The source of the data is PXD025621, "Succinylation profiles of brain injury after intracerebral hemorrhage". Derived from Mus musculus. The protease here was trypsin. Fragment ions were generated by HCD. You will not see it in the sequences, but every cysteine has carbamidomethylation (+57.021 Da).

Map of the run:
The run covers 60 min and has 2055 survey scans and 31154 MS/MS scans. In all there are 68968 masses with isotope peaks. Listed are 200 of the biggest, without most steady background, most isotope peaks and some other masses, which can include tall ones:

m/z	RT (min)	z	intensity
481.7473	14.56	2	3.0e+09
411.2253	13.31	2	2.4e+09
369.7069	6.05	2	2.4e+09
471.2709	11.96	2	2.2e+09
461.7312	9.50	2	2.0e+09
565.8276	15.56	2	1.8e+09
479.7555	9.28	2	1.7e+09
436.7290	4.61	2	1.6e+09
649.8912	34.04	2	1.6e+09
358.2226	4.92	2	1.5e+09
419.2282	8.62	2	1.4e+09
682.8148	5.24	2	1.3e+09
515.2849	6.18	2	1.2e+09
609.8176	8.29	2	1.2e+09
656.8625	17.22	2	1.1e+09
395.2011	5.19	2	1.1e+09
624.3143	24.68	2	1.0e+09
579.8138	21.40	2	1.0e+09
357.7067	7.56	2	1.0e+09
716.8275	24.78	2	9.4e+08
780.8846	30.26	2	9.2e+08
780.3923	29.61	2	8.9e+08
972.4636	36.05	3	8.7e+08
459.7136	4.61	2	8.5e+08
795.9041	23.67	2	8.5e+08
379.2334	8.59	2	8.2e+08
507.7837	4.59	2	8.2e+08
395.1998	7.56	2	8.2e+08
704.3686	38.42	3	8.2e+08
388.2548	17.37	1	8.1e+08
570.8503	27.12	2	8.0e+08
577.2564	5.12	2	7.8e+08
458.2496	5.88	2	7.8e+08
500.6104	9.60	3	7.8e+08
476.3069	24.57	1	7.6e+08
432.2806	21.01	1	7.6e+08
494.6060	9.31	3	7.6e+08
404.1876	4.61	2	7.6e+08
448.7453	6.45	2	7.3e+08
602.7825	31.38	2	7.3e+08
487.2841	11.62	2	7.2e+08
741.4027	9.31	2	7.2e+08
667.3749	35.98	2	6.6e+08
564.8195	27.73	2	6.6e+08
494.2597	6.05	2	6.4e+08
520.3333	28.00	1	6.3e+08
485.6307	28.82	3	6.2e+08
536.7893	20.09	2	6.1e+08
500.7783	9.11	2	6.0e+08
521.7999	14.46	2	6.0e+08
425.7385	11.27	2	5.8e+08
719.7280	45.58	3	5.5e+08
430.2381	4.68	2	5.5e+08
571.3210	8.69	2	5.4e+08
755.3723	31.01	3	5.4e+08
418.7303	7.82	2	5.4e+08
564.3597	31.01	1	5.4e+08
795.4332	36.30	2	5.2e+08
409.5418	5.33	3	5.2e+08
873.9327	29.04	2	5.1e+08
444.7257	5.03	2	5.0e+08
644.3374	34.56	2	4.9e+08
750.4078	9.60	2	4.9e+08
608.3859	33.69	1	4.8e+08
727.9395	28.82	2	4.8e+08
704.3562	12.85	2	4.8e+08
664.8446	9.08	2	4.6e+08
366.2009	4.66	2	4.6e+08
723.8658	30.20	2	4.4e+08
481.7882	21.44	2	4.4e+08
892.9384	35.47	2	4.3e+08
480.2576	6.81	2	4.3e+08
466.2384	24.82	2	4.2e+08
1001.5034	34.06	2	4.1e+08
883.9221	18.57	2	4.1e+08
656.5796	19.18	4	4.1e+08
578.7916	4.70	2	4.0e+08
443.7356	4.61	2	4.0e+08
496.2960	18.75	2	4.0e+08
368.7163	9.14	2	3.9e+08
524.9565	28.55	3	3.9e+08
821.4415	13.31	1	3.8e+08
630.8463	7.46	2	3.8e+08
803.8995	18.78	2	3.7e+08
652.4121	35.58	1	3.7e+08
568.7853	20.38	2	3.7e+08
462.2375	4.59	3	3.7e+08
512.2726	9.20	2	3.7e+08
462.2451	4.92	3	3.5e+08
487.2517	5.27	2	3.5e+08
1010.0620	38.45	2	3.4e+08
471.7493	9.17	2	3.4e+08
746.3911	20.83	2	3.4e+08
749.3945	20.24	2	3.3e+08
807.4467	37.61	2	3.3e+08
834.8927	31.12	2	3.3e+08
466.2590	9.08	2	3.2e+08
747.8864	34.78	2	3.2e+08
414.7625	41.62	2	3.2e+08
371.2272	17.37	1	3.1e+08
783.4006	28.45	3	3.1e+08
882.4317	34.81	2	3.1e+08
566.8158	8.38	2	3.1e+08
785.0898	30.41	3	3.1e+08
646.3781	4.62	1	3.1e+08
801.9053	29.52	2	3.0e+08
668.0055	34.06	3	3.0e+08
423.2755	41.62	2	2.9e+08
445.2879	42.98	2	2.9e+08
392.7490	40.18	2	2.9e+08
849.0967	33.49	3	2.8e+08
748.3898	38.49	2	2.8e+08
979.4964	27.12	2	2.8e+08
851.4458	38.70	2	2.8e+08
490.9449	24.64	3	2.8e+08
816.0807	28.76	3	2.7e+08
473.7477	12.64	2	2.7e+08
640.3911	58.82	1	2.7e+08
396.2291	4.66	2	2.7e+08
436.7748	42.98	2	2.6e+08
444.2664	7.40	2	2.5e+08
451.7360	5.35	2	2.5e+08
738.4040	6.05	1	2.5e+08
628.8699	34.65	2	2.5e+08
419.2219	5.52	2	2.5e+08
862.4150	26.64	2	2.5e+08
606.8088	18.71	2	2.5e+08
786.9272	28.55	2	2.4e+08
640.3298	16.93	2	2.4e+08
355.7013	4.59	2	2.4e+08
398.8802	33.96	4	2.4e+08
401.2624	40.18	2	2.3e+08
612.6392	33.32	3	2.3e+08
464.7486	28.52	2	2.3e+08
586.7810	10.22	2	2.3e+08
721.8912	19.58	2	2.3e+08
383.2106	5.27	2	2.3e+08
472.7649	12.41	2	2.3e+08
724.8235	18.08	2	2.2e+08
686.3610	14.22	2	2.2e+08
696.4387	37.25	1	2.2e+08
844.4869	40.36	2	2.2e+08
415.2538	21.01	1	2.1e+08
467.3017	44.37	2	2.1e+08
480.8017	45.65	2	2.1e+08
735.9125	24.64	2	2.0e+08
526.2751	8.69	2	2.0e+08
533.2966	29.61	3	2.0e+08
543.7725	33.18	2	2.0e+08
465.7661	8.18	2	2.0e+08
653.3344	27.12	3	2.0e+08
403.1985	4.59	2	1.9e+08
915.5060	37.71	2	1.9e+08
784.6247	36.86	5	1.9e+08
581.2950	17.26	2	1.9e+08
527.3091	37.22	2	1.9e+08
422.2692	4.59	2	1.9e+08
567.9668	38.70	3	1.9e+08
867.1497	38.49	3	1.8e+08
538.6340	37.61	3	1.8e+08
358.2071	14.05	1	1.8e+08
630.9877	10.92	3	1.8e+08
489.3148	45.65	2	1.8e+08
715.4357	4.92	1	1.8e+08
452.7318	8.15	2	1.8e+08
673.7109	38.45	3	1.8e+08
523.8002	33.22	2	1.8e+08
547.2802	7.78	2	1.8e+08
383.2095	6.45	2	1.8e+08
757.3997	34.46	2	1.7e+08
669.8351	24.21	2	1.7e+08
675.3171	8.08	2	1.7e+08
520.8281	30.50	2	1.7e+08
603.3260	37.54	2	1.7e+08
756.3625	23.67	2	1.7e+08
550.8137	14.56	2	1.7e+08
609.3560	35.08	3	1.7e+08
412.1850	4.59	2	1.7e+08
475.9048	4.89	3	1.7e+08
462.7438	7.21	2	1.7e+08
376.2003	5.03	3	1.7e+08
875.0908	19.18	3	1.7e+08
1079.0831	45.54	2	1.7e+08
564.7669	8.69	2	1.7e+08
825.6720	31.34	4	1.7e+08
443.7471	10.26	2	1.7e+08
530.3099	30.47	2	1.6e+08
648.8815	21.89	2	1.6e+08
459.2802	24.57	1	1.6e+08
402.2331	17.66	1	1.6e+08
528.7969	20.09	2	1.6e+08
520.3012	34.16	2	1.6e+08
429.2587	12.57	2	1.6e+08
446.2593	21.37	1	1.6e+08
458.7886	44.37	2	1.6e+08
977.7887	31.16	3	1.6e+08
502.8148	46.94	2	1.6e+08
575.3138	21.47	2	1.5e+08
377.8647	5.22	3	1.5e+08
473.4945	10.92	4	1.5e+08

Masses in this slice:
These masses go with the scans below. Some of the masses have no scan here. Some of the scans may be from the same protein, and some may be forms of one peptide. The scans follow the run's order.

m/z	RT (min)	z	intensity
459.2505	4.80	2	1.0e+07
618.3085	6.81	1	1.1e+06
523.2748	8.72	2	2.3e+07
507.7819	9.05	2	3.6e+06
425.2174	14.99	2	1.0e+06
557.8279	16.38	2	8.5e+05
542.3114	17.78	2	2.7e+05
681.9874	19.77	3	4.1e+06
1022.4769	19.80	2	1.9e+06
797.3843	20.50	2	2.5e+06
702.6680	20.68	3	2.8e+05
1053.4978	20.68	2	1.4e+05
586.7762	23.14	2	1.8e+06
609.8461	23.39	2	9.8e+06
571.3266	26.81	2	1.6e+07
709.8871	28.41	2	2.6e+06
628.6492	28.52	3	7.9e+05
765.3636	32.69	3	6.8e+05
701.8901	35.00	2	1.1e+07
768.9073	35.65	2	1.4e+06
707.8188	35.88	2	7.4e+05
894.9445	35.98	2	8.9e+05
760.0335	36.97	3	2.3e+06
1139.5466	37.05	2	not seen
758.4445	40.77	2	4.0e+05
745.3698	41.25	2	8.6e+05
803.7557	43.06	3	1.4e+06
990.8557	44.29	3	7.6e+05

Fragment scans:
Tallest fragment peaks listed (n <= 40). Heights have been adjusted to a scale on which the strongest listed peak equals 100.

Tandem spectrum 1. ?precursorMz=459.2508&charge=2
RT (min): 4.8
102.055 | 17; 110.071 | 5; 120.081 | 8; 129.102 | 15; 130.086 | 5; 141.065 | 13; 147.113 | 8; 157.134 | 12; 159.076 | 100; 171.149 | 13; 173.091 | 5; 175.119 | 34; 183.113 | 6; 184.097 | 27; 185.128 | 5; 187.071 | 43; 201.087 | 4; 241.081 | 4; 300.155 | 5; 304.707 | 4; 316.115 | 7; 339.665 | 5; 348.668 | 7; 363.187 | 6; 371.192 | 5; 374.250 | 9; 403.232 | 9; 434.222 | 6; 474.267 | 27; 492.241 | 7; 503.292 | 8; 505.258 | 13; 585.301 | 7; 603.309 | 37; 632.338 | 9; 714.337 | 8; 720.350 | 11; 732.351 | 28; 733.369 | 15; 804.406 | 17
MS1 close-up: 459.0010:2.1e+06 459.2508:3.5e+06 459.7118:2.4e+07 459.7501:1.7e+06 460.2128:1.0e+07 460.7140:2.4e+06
Interpreted peaks:
mz,ion
147.113,y1
363.187,y3
434.222,y4
505.258,y5
733.369,y6
804.406,y7
185.128,b2
129.102,y1-H2O
130.086,y1-NH3
157.134,a2
102.055,imm. E
First choice: IAK[+100.0160]AASEK (confidence 90%)

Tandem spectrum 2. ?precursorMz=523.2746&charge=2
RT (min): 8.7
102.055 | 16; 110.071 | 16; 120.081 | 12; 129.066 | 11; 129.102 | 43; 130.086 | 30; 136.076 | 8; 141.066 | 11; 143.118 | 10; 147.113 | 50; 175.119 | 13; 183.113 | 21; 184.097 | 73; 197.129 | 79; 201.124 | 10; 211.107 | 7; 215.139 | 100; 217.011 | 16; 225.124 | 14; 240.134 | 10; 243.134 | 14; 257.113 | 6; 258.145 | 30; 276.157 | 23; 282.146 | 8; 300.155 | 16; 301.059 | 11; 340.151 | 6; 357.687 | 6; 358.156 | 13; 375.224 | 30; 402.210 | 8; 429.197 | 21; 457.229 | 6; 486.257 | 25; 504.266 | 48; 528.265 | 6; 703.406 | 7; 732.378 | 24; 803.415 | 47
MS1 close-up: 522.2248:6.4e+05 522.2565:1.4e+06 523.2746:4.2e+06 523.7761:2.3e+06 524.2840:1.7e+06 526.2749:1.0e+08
Interpreted peaks:
mz,ion
147.113,y1
276.157,y2
375.224,y3
504.266,y4
732.378,y5
803.415,y6
402.210,y6++
243.134,b2
129.102,y1-H2O
130.086,y1-NH3
258.145,y2-H2O
486.257,y4-H2O
357.687,y5-H2O++
225.124,b2-H2O
102.055,a1
215.139,a2
300.155,internal-AK[+100.0160]
429.197,internal-AK[+100.0160]E
457.229,internal-K[+100.0160]EV
528.265,internal-AK[+100.0160]EV
First choice: ELAK[+100.0160]EVEK (confidence 98%)

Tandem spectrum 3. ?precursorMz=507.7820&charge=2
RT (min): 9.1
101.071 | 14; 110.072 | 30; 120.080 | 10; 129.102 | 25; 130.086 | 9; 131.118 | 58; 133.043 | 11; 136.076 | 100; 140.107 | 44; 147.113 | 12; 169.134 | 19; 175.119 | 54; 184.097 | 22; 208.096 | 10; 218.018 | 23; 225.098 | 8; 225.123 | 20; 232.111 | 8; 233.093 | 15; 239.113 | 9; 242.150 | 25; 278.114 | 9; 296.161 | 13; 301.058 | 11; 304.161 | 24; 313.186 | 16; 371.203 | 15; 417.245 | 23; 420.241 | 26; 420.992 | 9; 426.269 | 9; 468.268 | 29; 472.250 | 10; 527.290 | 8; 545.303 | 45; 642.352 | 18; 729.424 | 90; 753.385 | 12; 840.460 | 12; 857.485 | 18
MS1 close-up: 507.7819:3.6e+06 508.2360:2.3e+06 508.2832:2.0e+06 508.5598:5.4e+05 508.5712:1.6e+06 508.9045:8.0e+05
Interpreted peaks:
mz,ion
175.119,y1
304.161,y2
417.245,y3
545.303,y5
242.150,b2
225.123,b2-NH3
101.071,a1
First choice: QLK[+100.0160]GALER (confidence 95%)

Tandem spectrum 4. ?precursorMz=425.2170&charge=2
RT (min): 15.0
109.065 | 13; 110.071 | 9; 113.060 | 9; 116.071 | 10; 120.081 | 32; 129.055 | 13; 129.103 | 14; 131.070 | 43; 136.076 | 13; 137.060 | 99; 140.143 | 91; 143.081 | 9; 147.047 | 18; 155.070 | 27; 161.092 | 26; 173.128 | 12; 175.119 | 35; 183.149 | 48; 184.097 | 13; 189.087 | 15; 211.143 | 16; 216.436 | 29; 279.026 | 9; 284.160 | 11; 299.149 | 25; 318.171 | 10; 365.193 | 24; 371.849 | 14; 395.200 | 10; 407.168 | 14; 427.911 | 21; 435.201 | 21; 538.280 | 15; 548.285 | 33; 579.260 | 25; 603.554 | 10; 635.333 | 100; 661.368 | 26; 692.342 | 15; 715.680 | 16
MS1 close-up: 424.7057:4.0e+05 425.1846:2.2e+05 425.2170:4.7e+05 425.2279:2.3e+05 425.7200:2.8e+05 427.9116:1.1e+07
Interpreted peaks: none
First choice: not identified

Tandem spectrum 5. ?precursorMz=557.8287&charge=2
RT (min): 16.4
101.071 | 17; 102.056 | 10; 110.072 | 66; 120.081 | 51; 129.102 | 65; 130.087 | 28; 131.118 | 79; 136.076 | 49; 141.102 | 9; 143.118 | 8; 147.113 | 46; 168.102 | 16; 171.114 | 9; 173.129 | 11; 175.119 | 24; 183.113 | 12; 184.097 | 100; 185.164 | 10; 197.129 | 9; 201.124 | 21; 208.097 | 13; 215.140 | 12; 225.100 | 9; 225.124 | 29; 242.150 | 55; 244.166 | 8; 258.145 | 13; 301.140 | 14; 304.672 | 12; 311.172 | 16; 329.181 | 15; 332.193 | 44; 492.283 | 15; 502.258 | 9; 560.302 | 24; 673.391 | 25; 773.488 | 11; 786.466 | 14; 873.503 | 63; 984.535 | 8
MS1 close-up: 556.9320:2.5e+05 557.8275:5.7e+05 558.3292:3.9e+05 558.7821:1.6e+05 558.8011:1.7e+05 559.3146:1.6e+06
Interpreted peaks:
mz,ion
147.113,y1
332.193,y3
560.302,y4
673.391,y5
786.466,y6
873.503,y7
242.150,b2
329.181,b3
129.102,y1-H2O
130.087,y1-NH3
258.145,y2-NH3
984.535,y8-NH3
492.283,y8-H2O++
225.124,b2-NH3
311.172,b3-H2O
101.071,imm. Q
First choice: LQSLLK[+100.0160]GQK (confidence 99%)

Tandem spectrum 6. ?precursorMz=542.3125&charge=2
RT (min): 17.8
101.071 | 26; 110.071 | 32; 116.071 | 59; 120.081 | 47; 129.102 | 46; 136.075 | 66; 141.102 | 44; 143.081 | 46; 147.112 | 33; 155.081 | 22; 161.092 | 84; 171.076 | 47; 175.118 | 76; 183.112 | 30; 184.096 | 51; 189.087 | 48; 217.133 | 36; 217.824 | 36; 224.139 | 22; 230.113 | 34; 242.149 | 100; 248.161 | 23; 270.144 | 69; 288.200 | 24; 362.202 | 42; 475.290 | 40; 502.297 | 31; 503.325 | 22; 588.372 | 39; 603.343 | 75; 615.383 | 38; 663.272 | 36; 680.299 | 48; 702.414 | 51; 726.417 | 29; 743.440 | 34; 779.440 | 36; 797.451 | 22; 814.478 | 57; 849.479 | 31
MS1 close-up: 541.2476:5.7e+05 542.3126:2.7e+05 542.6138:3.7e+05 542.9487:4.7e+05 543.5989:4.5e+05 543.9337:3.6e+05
Interpreted peaks:
mz,ion
175.118,y1
288.200,y2
615.383,y4
743.440,y5
726.417,y5-NH3
101.071,imm. Q
First choice: KPDQVK[+100.0160]LR (confidence 75%)

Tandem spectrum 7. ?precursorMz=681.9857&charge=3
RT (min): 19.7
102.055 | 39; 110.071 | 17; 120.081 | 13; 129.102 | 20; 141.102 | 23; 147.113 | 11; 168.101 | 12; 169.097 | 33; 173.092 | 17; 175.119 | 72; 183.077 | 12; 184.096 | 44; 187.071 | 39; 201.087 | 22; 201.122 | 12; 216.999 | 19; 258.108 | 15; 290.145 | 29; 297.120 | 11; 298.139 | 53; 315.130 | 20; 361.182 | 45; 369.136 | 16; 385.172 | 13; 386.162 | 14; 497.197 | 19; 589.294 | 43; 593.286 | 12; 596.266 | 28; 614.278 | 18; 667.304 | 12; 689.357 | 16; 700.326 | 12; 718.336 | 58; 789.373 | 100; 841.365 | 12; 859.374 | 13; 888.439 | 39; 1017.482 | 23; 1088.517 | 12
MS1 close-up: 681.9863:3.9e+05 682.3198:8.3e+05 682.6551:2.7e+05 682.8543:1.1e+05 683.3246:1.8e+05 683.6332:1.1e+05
Interpreted peaks:
mz,ion
175.119,y1
290.145,y2
361.182,y3
589.294,y4
718.336,y5
789.373,y6
888.439,y7
1017.482,y8
1088.517,y9
593.286,y10++
201.087,b2
258.108,b3
614.278,b6
859.374,b9
700.326,y5-H2O
183.077,b2-H2O
369.136,b4-H2O
497.197,b5-H2O
596.266,b6-H2O
667.304,b7-H2O
841.365,b9-H2O
102.055,a1
173.092,a2
141.102,internal-PA-CO
169.097,internal-PA
187.071,internal-GE
297.120,internal-GEQ-H2O
298.139,internal-PAE
315.130,internal-GEQ
385.172,internal-SPAE
First choice: EAGEQVASSPAEVAEK[+100.0160]ADR (confidence 99%)

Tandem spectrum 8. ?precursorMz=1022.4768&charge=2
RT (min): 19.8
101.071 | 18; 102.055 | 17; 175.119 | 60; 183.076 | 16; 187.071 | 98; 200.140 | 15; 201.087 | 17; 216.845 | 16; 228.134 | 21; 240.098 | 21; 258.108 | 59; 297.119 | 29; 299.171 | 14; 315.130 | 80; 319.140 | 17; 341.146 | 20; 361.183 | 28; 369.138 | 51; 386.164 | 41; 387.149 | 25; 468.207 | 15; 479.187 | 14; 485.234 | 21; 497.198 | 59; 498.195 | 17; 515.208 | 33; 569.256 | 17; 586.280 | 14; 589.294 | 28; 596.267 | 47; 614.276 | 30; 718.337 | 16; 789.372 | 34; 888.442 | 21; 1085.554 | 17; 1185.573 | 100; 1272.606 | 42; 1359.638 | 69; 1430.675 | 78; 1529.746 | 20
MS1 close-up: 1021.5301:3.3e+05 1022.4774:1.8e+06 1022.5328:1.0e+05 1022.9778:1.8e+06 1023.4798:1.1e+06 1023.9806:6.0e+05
Same neutral mass as scan 7, in a different charge state and at about the same time. The peaks in common include that scan's b3, b6, y1, y3, y4, y5, y6 and y7.
Interpreted peaks:
mz,ion
175.119,y1
361.183,y3
589.294,y4
718.337,y5
789.372,y6
888.442,y7
1185.573,y10
1272.606,y11
1359.638,y12
1430.675,y13
1529.746,y14
201.087,b2
258.108,b3
387.149,b4
515.208,b5
614.276,b6
183.076,b2-H2O
240.098,b3-H2O
369.138,b4-H2O
497.198,b5-H2O
596.267,b6-H2O
102.055,a1
586.280,a6
187.071,internal-GE
200.140,internal-QV-CO
228.134,internal-QV
297.119,internal-GEQ-H2O
299.171,internal-QVA
315.130,internal-GEQ
386.164,internal-AGEQ
101.071,imm. Q
First choice: EAGEQVASSPAEVAEK[+100.0160]ADR (confidence 99%)

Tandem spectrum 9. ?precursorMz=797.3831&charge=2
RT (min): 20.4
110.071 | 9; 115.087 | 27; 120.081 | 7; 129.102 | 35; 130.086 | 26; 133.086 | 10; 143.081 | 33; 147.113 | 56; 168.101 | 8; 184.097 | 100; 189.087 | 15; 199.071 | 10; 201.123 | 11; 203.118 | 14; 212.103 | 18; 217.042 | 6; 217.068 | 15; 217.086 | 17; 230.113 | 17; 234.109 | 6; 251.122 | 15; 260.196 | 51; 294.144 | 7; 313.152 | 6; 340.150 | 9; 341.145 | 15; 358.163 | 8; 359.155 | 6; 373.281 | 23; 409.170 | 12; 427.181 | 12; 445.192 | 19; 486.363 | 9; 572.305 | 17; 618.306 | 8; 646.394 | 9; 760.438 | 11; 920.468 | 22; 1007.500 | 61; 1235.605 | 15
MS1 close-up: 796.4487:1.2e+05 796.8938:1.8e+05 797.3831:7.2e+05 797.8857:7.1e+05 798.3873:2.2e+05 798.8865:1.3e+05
Interpreted peaks:
mz,ion
147.113,y1
260.196,y2
373.281,y3
486.363,y4
646.394,y5
760.438,y6
920.468,y7
1007.500,y8
1235.605,y9
618.306,y9++
143.081,b2
230.113,b3
359.155,b4
129.102,y1-H2O
130.086,y1-NH3
212.103,b3-H2O
341.145,b4-H2O
115.087,a2
427.181,internal-SEK[+100.0160]-H2O
445.192,internal-SEK[+100.0160]
First choice: AASEK[+100.0160]SCNCLLLK (confidence 99%)

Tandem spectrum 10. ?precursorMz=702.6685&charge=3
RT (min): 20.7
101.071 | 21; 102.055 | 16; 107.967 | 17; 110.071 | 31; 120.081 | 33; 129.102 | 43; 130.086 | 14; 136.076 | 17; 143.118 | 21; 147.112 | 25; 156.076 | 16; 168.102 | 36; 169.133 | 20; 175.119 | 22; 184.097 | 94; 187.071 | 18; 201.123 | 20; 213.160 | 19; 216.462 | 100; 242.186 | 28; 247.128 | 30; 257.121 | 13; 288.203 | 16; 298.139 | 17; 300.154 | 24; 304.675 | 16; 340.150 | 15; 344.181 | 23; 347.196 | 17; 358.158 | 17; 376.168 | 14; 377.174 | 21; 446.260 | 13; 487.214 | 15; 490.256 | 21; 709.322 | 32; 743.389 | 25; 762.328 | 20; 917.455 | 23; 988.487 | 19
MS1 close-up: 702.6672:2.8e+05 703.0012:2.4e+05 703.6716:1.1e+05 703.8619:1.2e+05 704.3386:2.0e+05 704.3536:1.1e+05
Interpreted peaks:
mz,ion
147.112,y1
446.260,y4
743.389,y7
917.455,y9
988.487,y10
762.328,b6
129.102,y1-H2O
130.086,y1-NH3
487.214,b3-H2O
102.055,a1
298.139,internal-PAE
300.154,internal-AEV
101.071,imm. Q
120.081,imm. F
First choice: EFK[+100.0160]EAGEQVASSPAEVAEK (confidence 90%)

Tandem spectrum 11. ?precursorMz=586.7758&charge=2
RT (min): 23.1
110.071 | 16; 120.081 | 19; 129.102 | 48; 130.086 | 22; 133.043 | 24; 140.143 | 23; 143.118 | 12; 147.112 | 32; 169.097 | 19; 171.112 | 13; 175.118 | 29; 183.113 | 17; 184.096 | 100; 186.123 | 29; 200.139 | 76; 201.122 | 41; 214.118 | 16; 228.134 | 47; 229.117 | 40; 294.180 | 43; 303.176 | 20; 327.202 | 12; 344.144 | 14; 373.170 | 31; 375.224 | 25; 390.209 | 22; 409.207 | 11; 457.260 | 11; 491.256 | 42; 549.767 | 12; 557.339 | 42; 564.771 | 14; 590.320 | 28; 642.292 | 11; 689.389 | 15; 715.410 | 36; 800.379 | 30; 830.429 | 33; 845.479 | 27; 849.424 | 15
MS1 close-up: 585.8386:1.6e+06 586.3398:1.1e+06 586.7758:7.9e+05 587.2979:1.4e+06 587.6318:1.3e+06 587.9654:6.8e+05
Interpreted peaks:
mz,ion
147.112,y1
294.180,y2
409.207,y3
800.379,y6
373.170,b3
129.102,y1-H2O
130.086,y1-NH3
120.081,imm. F
First choice: SGK[+100.0160]YDLDFK (confidence 99%)

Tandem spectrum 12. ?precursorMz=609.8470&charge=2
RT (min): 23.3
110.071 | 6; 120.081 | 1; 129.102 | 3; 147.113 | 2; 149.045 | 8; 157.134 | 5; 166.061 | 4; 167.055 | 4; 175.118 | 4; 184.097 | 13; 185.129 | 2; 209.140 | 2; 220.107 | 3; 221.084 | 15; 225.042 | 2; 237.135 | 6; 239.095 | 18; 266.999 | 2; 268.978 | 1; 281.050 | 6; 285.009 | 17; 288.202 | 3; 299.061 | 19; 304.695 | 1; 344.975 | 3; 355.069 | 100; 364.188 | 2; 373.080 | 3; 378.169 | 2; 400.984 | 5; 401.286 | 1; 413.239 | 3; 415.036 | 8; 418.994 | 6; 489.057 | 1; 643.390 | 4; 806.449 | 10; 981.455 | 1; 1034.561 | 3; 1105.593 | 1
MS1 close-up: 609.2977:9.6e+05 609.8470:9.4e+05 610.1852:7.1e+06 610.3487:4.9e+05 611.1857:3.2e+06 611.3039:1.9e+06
Interpreted peaks:
mz,ion
175.118,y1
288.202,y2
401.286,y3
643.390,y5
806.449,y6
1034.561,y7
1105.593,y8
185.129,b2
413.239,b3
157.134,a2
First choice: LAK[+100.0160]YNQILR (confidence 90%)

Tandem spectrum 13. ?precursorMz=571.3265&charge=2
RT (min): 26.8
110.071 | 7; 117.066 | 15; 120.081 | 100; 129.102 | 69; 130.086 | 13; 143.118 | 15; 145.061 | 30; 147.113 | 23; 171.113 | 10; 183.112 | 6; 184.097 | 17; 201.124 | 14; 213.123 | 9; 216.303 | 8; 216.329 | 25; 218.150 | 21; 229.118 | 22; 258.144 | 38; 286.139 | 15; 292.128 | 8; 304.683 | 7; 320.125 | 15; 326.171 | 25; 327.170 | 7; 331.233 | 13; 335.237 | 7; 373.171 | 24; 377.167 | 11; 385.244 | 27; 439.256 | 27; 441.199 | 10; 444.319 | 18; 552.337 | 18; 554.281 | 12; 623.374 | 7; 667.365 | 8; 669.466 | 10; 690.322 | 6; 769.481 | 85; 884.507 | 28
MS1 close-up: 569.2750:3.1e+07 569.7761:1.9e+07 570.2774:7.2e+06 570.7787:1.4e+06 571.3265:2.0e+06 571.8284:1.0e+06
Interpreted peaks:
mz,ion
147.113,y1
218.150,y2
331.233,y3
444.319,y4
769.481,y6
385.244,y6++
884.507,y7
145.061,b2
258.144,b3
373.171,b4
129.102,y1-H2O
130.086,y1-NH3
201.124,y2-NH3
117.066,a2
143.118,internal-GL-CO
171.113,internal-GL
229.118,internal-LD
286.139,internal-GLD
326.171,internal-PK[+100.0160]
439.256,internal-PK[+100.0160]L
441.199,internal-DPK[+100.0160]
552.337,internal-PK[+100.0160]LL
554.281,internal-LDPK[+100.0160]
623.374,internal-PK[+100.0160]LLA
First choice: SGLDPK[+100.0160]LLAK (confidence 99%)

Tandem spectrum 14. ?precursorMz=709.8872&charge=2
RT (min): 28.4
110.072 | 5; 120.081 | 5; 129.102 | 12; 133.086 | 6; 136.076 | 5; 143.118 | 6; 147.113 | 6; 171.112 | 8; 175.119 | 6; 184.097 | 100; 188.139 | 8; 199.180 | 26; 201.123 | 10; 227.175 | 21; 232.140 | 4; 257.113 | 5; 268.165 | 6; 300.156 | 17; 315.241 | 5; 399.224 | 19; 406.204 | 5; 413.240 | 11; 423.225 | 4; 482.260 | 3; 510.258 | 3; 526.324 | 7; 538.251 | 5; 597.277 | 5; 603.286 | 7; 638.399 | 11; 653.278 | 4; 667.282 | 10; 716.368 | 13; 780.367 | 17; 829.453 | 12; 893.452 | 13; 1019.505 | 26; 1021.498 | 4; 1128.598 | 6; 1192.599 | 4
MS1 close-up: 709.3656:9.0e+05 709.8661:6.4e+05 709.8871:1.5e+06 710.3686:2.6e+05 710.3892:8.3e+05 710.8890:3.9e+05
Interpreted peaks:
mz,ion
175.119,y1
232.140,y2
406.204,y4
667.282,y6
780.367,y7
893.452,y8
1192.599,y10
227.175,b2
526.324,b4
603.286,y6-CH4SO
716.368,y7-CH4SO
829.453,y8-CH4SO
1128.598,y10-CH4SO
199.180,a2
413.240,internal-LAK[+100.0160]
First choice: LLAK[+100.0160]ILNM[+15.9949]SSGR (confidence 99%)

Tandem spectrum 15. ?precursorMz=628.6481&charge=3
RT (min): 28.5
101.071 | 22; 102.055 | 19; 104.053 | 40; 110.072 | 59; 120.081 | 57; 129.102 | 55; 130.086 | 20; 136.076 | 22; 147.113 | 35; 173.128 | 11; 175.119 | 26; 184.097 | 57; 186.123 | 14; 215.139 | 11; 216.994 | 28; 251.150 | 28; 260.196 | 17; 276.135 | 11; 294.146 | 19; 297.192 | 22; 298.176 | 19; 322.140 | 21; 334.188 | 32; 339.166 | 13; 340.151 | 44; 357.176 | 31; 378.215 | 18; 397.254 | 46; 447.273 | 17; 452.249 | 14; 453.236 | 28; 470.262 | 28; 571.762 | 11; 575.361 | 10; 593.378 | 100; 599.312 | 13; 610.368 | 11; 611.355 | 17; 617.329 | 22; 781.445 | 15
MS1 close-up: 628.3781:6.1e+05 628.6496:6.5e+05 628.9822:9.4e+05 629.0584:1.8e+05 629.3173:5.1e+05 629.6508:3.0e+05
Interpreted peaks:
mz,ion
147.113,y1
260.196,y2
397.254,y3
593.378,y5
297.192,y5++
781.445,y7
357.176,b2
470.262,b3
617.329,b4
129.102,y1-H2O
130.086,y1-NH3
339.166,b2-H2O
340.151,b2-NH3
452.249,b3-H2O
453.236,b3-NH3
599.312,b4-H2O
571.762,b9-H2O++
101.071,a1
251.150,internal-HL
276.135,internal-FQ
334.188,internal-PVH
447.273,internal-PVHL
102.055,imm. E
104.053,imm. M
110.072,imm. H
120.081,imm. F
First choice: QK[+100.0160]LFQEDNGMPVHLK (confidence 99%)

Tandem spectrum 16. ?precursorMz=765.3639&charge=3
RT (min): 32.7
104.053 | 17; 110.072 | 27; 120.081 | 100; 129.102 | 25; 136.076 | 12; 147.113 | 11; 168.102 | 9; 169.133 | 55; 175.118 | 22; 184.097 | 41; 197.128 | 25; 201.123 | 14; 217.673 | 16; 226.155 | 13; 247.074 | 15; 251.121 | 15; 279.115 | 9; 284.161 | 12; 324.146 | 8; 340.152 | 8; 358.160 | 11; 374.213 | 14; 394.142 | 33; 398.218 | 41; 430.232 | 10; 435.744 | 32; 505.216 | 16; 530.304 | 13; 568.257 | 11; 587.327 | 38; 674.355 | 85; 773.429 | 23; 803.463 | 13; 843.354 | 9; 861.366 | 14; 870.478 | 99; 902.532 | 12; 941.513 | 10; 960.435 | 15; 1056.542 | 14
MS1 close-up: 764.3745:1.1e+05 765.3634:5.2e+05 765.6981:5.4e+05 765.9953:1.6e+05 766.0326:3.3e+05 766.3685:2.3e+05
Interpreted peaks:
mz,ion
175.118,y1
374.213,y4
530.304,y6
587.327,y7
674.355,y8
773.429,y9
870.478,y10
435.744,y10++
941.513,y11
1056.542,y12
358.160,b3
861.366,b7
960.435,b8
340.152,b3-H2O
568.257,b4-H2O
843.354,b7-H2O
201.123,a2
169.133,internal-PV-CO
197.128,internal-PV
247.074,internal-MD
251.121,internal-FM-CO
279.115,internal-FM
284.161,internal-PVS
394.142,internal-FMD
104.053,imm. M
120.081,imm. F
First choice: EVEK[+100.0160]M[+15.9949]GAVFMDAPVSGGVGAAR (confidence 99%)

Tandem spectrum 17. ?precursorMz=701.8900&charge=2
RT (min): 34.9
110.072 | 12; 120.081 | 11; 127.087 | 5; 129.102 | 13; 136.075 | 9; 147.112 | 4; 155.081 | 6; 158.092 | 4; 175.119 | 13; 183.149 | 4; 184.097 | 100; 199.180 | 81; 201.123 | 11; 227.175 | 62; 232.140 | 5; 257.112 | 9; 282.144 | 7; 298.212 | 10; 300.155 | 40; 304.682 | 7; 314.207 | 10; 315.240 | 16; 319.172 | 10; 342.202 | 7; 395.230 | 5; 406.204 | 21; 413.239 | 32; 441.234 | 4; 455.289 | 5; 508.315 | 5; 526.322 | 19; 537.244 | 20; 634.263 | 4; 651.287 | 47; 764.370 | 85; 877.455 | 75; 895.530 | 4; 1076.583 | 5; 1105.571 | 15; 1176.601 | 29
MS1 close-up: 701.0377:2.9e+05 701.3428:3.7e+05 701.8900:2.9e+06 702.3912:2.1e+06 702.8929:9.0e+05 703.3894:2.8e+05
Against scan 14, the neutral mass is about 15.99 Da lighter. The peaks in common include scan 14's b2, b4, y1, y2 and y4. Shifted by that mass: scan 14's y6 to 651.287, y7 to 764.370, y8 to 877.455, y10 to 1176.601.
Interpreted peaks:
mz,ion
175.119,y1
232.140,y2
319.172,y3
406.204,y4
537.244,y5
651.287,y6
764.370,y7
877.455,y8
1105.571,y9
1176.601,y10
227.175,b2
298.212,b3
526.322,b4
158.092,y1-NH3
634.263,y6-NH3
508.315,b4-H2O
199.180,a2
300.155,internal-AK[+100.0160]
314.207,internal-K[+100.0160]I-CO
342.202,internal-K[+100.0160]I
413.239,internal-LAK[+100.0160]
455.289,internal-K[+100.0160]IL
First choice: LLAK[+100.0160]ILNMSSGR (confidence 99%)

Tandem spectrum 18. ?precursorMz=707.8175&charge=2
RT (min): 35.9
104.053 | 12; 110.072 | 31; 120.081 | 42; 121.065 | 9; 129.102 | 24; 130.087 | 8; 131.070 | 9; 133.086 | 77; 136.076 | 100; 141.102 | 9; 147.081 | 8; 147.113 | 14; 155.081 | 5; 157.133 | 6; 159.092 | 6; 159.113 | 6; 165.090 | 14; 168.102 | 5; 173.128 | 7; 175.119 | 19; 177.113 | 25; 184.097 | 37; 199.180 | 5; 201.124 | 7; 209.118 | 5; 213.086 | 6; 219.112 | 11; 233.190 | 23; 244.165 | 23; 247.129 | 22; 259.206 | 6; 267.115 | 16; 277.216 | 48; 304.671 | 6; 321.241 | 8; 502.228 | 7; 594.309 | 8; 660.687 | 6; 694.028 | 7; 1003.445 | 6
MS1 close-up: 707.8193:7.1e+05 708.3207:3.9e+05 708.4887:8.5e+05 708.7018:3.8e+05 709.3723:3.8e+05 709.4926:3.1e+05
Interpreted peaks: none
First choice: unassigned

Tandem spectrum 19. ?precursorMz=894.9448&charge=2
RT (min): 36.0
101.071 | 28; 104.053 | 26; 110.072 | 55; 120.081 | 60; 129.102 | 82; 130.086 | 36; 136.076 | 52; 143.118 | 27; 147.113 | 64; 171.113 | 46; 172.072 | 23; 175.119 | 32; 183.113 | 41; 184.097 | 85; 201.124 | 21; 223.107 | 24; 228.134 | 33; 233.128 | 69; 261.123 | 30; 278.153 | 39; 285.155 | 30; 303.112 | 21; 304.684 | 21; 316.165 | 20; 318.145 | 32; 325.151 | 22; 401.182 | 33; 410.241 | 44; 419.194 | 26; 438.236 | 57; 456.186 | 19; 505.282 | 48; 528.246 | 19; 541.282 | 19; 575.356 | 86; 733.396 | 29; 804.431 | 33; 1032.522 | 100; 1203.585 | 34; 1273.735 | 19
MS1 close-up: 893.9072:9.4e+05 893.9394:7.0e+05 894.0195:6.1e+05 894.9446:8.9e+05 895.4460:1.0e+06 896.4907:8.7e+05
Interpreted peaks:
mz,ion
147.113,y1
278.153,y2
505.282,y4
733.396,y5
804.431,y6
1032.522,y8
1203.585,y10
171.113,b2
129.102,y1-H2O
130.086,y1-NH3
261.123,y2-NH3
438.236,b5-NH3
143.118,a2
228.134,internal-GLG
285.155,internal-LGN
303.112,internal-GNM
528.246,internal-PMAK[+100.0160]
104.053,imm. M
First choice: IGLGNMGNPMAK[+100.0160]NLMK (confidence 90%)

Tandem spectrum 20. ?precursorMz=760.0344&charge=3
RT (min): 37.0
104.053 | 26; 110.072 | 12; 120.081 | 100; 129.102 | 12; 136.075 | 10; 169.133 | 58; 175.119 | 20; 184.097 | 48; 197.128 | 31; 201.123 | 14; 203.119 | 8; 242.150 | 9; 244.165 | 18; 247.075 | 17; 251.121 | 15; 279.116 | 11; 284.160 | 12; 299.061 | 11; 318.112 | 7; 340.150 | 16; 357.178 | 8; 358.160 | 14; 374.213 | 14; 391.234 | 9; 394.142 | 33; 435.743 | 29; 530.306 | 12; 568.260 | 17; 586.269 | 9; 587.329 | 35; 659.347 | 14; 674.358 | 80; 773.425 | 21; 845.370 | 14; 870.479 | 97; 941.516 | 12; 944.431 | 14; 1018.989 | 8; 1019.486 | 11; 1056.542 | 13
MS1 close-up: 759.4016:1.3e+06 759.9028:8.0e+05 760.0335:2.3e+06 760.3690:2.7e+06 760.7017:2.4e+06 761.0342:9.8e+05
Compared with scan 16, this peptide measures about 15.99 Da lighter. Recurring here: scan 16's y6, y7, y8, y9, y10, y10++, y11 and y12. Shifted by that mass: scan 16's b7 to 845.370, b8 to 944.431.
Interpreted peaks:
mz,ion
175.119,y1
374.213,y4
530.306,y6
587.329,y7
674.358,y8
773.425,y9
870.479,y10
435.743,y10++
941.516,y11
1056.542,y12
358.160,b3
586.269,b4
845.370,b7
944.431,b8
340.150,b3-H2O
568.260,b4-H2O
201.123,a2
169.133,internal-PV-CO
197.128,internal-PV
247.075,internal-MD
251.121,internal-FM-CO
279.116,internal-FM
284.160,internal-PVS
318.112,internal-MDA
394.142,internal-FMD
104.053,imm. M
120.081,imm. F
First choice: EVEK[+100.0160]MGAVFMDAPVSGGVGAAR (confidence 99%)

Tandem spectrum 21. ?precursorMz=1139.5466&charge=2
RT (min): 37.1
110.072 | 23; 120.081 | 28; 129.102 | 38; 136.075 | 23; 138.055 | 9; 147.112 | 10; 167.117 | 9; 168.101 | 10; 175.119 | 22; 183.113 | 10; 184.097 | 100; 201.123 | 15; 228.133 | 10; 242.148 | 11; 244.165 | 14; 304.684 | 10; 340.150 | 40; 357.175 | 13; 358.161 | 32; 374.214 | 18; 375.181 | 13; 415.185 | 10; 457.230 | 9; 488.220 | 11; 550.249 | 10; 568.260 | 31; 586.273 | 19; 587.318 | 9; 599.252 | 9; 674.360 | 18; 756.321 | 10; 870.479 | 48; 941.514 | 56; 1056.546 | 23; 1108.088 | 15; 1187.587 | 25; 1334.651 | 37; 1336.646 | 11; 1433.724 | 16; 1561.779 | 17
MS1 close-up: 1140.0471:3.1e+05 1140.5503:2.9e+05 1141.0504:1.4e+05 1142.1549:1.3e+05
The same neutral mass as scan 20, at another charge and at about the same time. Recurring here: that scan's b3, b4, y1, y4, y8, y10, y11 and y12.
Interpreted peaks:
mz,ion
175.119,y1
374.214,y4
674.360,y8
870.479,y10
941.514,y11
1056.546,y12
1187.587,y13
1334.651,y14
1433.724,y15
1561.779,y17
358.161,b3
586.273,b4
340.150,b3-H2O
568.260,b4-H2O
756.321,b6-H2O
201.123,a2
228.133,internal-GAV
457.230,internal-VEK[+100.0160]
488.220,internal-K[+100.0160]MGA
120.081,imm. F
First choice: EVEK[+100.0160]MGAVFMDAPVSGGVGAAR (confidence 99%)

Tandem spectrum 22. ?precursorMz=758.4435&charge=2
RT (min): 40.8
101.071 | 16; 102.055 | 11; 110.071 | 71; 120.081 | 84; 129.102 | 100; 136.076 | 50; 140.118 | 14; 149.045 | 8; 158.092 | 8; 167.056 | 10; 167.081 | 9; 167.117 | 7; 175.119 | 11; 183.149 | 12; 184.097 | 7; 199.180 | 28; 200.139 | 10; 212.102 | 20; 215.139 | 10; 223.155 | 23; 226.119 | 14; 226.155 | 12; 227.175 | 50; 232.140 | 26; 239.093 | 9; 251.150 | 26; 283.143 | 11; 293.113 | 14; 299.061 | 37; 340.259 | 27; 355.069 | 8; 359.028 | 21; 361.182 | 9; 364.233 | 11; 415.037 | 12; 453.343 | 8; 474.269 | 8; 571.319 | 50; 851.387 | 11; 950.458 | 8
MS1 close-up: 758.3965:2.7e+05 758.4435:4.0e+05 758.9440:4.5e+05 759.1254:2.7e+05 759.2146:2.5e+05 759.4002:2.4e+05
Interpreted peaks:
mz,ion
851.387,y8
950.458,y9
227.175,b2
340.259,b3
453.343,b4
129.102,y1-H2O
199.180,a2
102.055,imm. E
First choice: ILIILVSGTSGWEK (confidence 90%)

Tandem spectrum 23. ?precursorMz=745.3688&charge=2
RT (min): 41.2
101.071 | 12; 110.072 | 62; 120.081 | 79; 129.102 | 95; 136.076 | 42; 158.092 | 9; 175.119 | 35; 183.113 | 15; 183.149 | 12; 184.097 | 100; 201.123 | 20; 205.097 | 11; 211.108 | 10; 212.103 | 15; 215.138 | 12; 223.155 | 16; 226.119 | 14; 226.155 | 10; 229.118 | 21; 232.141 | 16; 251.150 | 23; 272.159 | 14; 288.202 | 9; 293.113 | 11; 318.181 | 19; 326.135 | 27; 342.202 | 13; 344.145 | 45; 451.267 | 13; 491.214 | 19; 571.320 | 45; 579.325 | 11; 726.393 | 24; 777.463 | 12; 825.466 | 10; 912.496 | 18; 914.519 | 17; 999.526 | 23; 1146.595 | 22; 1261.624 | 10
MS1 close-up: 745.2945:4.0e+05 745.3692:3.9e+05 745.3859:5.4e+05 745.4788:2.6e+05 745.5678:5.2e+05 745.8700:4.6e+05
Interpreted peaks:
mz,ion
175.119,y1
288.202,y2
451.267,y3
579.325,y4
726.393,y5
825.466,y6
912.496,y7
999.526,y8
1146.595,y9
1261.624,y10
344.145,b2
491.214,b3
158.092,y1-NH3
326.135,b2-H2O
201.123,a1
101.071,imm. Q
120.081,imm. F
136.076,imm. Y
First choice: K[+100.0160]DFSSVFQYLR (confidence 99%)

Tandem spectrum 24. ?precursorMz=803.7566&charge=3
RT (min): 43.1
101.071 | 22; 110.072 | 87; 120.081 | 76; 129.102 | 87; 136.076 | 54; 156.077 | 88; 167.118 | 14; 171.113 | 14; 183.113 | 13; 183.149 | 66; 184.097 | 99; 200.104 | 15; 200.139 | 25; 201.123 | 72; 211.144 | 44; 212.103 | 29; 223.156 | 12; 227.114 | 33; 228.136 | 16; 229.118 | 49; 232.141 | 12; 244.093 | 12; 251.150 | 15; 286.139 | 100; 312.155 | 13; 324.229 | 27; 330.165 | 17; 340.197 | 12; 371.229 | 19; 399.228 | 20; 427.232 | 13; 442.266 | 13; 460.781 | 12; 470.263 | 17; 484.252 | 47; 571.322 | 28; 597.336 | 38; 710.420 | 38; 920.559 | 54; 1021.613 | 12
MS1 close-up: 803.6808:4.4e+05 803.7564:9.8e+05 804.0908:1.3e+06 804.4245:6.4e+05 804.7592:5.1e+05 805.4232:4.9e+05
Interpreted peaks:
mz,ion
156.077,y1
227.114,y2
340.197,y3
427.232,y4
484.252,y5
597.336,y6
710.420,y7
920.559,y9
460.781,y9++
1021.613,y10
229.118,b2
286.139,b3
399.228,b4
470.263,b5
201.123,a2
371.229,a4
442.266,a5
171.113,internal-LG
183.149,internal-PI-CO
200.104,internal-AQ
211.144,internal-PI
244.093,internal-QD
312.155,internal-TK[+100.0160]-H2O
324.229,internal-PIL
330.165,internal-TK[+100.0160]
101.071,imm. Q
110.072,imm. H
First choice: DLGLAQDSATSTK[+100.0160]TPILLGSLAH (confidence 90%)

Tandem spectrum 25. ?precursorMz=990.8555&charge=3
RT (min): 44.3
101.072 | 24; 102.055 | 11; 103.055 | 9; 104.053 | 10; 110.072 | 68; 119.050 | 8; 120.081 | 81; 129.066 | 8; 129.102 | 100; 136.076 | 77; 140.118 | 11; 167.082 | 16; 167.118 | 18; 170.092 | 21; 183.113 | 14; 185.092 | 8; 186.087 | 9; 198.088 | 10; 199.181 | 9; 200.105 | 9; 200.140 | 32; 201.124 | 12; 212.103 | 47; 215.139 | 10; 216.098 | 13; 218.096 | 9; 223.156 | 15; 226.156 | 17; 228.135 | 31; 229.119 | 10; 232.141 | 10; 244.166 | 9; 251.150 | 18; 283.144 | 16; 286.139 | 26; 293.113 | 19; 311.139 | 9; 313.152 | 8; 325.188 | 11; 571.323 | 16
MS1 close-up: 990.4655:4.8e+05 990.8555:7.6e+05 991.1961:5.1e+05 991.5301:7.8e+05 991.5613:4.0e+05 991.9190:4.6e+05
Interpreted peaks: none
First choice: unidentified

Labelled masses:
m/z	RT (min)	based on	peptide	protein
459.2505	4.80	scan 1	IAK[+100.0160]AASEK	Eno1
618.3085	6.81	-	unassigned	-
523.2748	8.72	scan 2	ELAK[+100.0160]EVEK	Hibadh
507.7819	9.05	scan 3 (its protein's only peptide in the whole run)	QLK[+100.0160]GALER	Cenatac (rests on one peptide)
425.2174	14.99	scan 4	unassigned	-
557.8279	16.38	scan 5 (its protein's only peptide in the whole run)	LQSLLK[+100.0160]GQK	Aldh3a2 (rests on one peptide)
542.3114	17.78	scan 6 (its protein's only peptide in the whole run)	KPDQVK[+100.0160]LR (uncertain)	Zswim5, if the peptide is right (rests on one peptide)
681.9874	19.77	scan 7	EAGEQVASSPAEVAEK[+100.0160]ADR	Hibadh
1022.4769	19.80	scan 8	EAGEQVASSPAEVAEK[+100.0160]ADR	Hibadh
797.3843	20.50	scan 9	AASEK[+100.0160]SCNCLLLK	Eno1
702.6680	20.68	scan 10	EFK[+100.0160]EAGEQVASSPAEVAEK	Hibadh
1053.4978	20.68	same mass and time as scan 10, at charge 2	EFK[+100.0160]EAGEQVASSPAEVAEK	Hibadh
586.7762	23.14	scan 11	SGK[+100.0160]YDLDFK	Eno1
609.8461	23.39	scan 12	LAK[+100.0160]YNQILR	Eno1
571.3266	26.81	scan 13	SGLDPK[+100.0160]LLAK	Hibadh
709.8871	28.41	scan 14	LLAK[+100.0160]ILNM[+15.9949]SSGR	Hibadh
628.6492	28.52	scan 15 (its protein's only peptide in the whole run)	QK[+100.0160]LFQEDNGMPVHLK	Cox7a2 (rests on one peptide)
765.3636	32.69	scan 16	EVEK[+100.0160]M[+15.9949]GAVFMDAPVSGGVGAAR	Hibadh
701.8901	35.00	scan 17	LLAK[+100.0160]ILNMSSGR	Hibadh
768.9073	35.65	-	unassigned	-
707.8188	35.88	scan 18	unassigned	-
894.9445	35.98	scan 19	IGLGNMGNPMAK[+100.0160]NLMK	Hibadh
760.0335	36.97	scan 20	EVEK[+100.0160]MGAVFMDAPVSGGVGAAR	Hibadh
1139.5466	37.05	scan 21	EVEK[+100.0160]MGAVFMDAPVSGGVGAAR	Hibadh
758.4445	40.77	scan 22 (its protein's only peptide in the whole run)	ILIILVSGTSGWEK	Hnmt (rests on one peptide)
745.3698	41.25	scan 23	K[+100.0160]DFSSVFQYLR	Hibadh
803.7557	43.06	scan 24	DLGLAQDSATSTK[+100.0160]TPILLGSLAH	Hibadh
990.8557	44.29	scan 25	unassigned	-

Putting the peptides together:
- Scans 1, 9, 11 and 12: 4 peptides of Alpha-enolase (Eno1, P17182). These scans cover residues 254-262, 328-343 and 404-412 of its 434 residues.
- Scans 2, 7, 8, 10, 13, 14, 16, 17, 19, 20, 21, 23 and 24: 9 peptides of 3-hydroxyisobutyrate dehydrogenase, mitochondrial (Hibadh, Q99L13). These scans cover residues 44-59, 76-97, 141-166, 232-249, 284-306 and 320-330 of its 335 residues.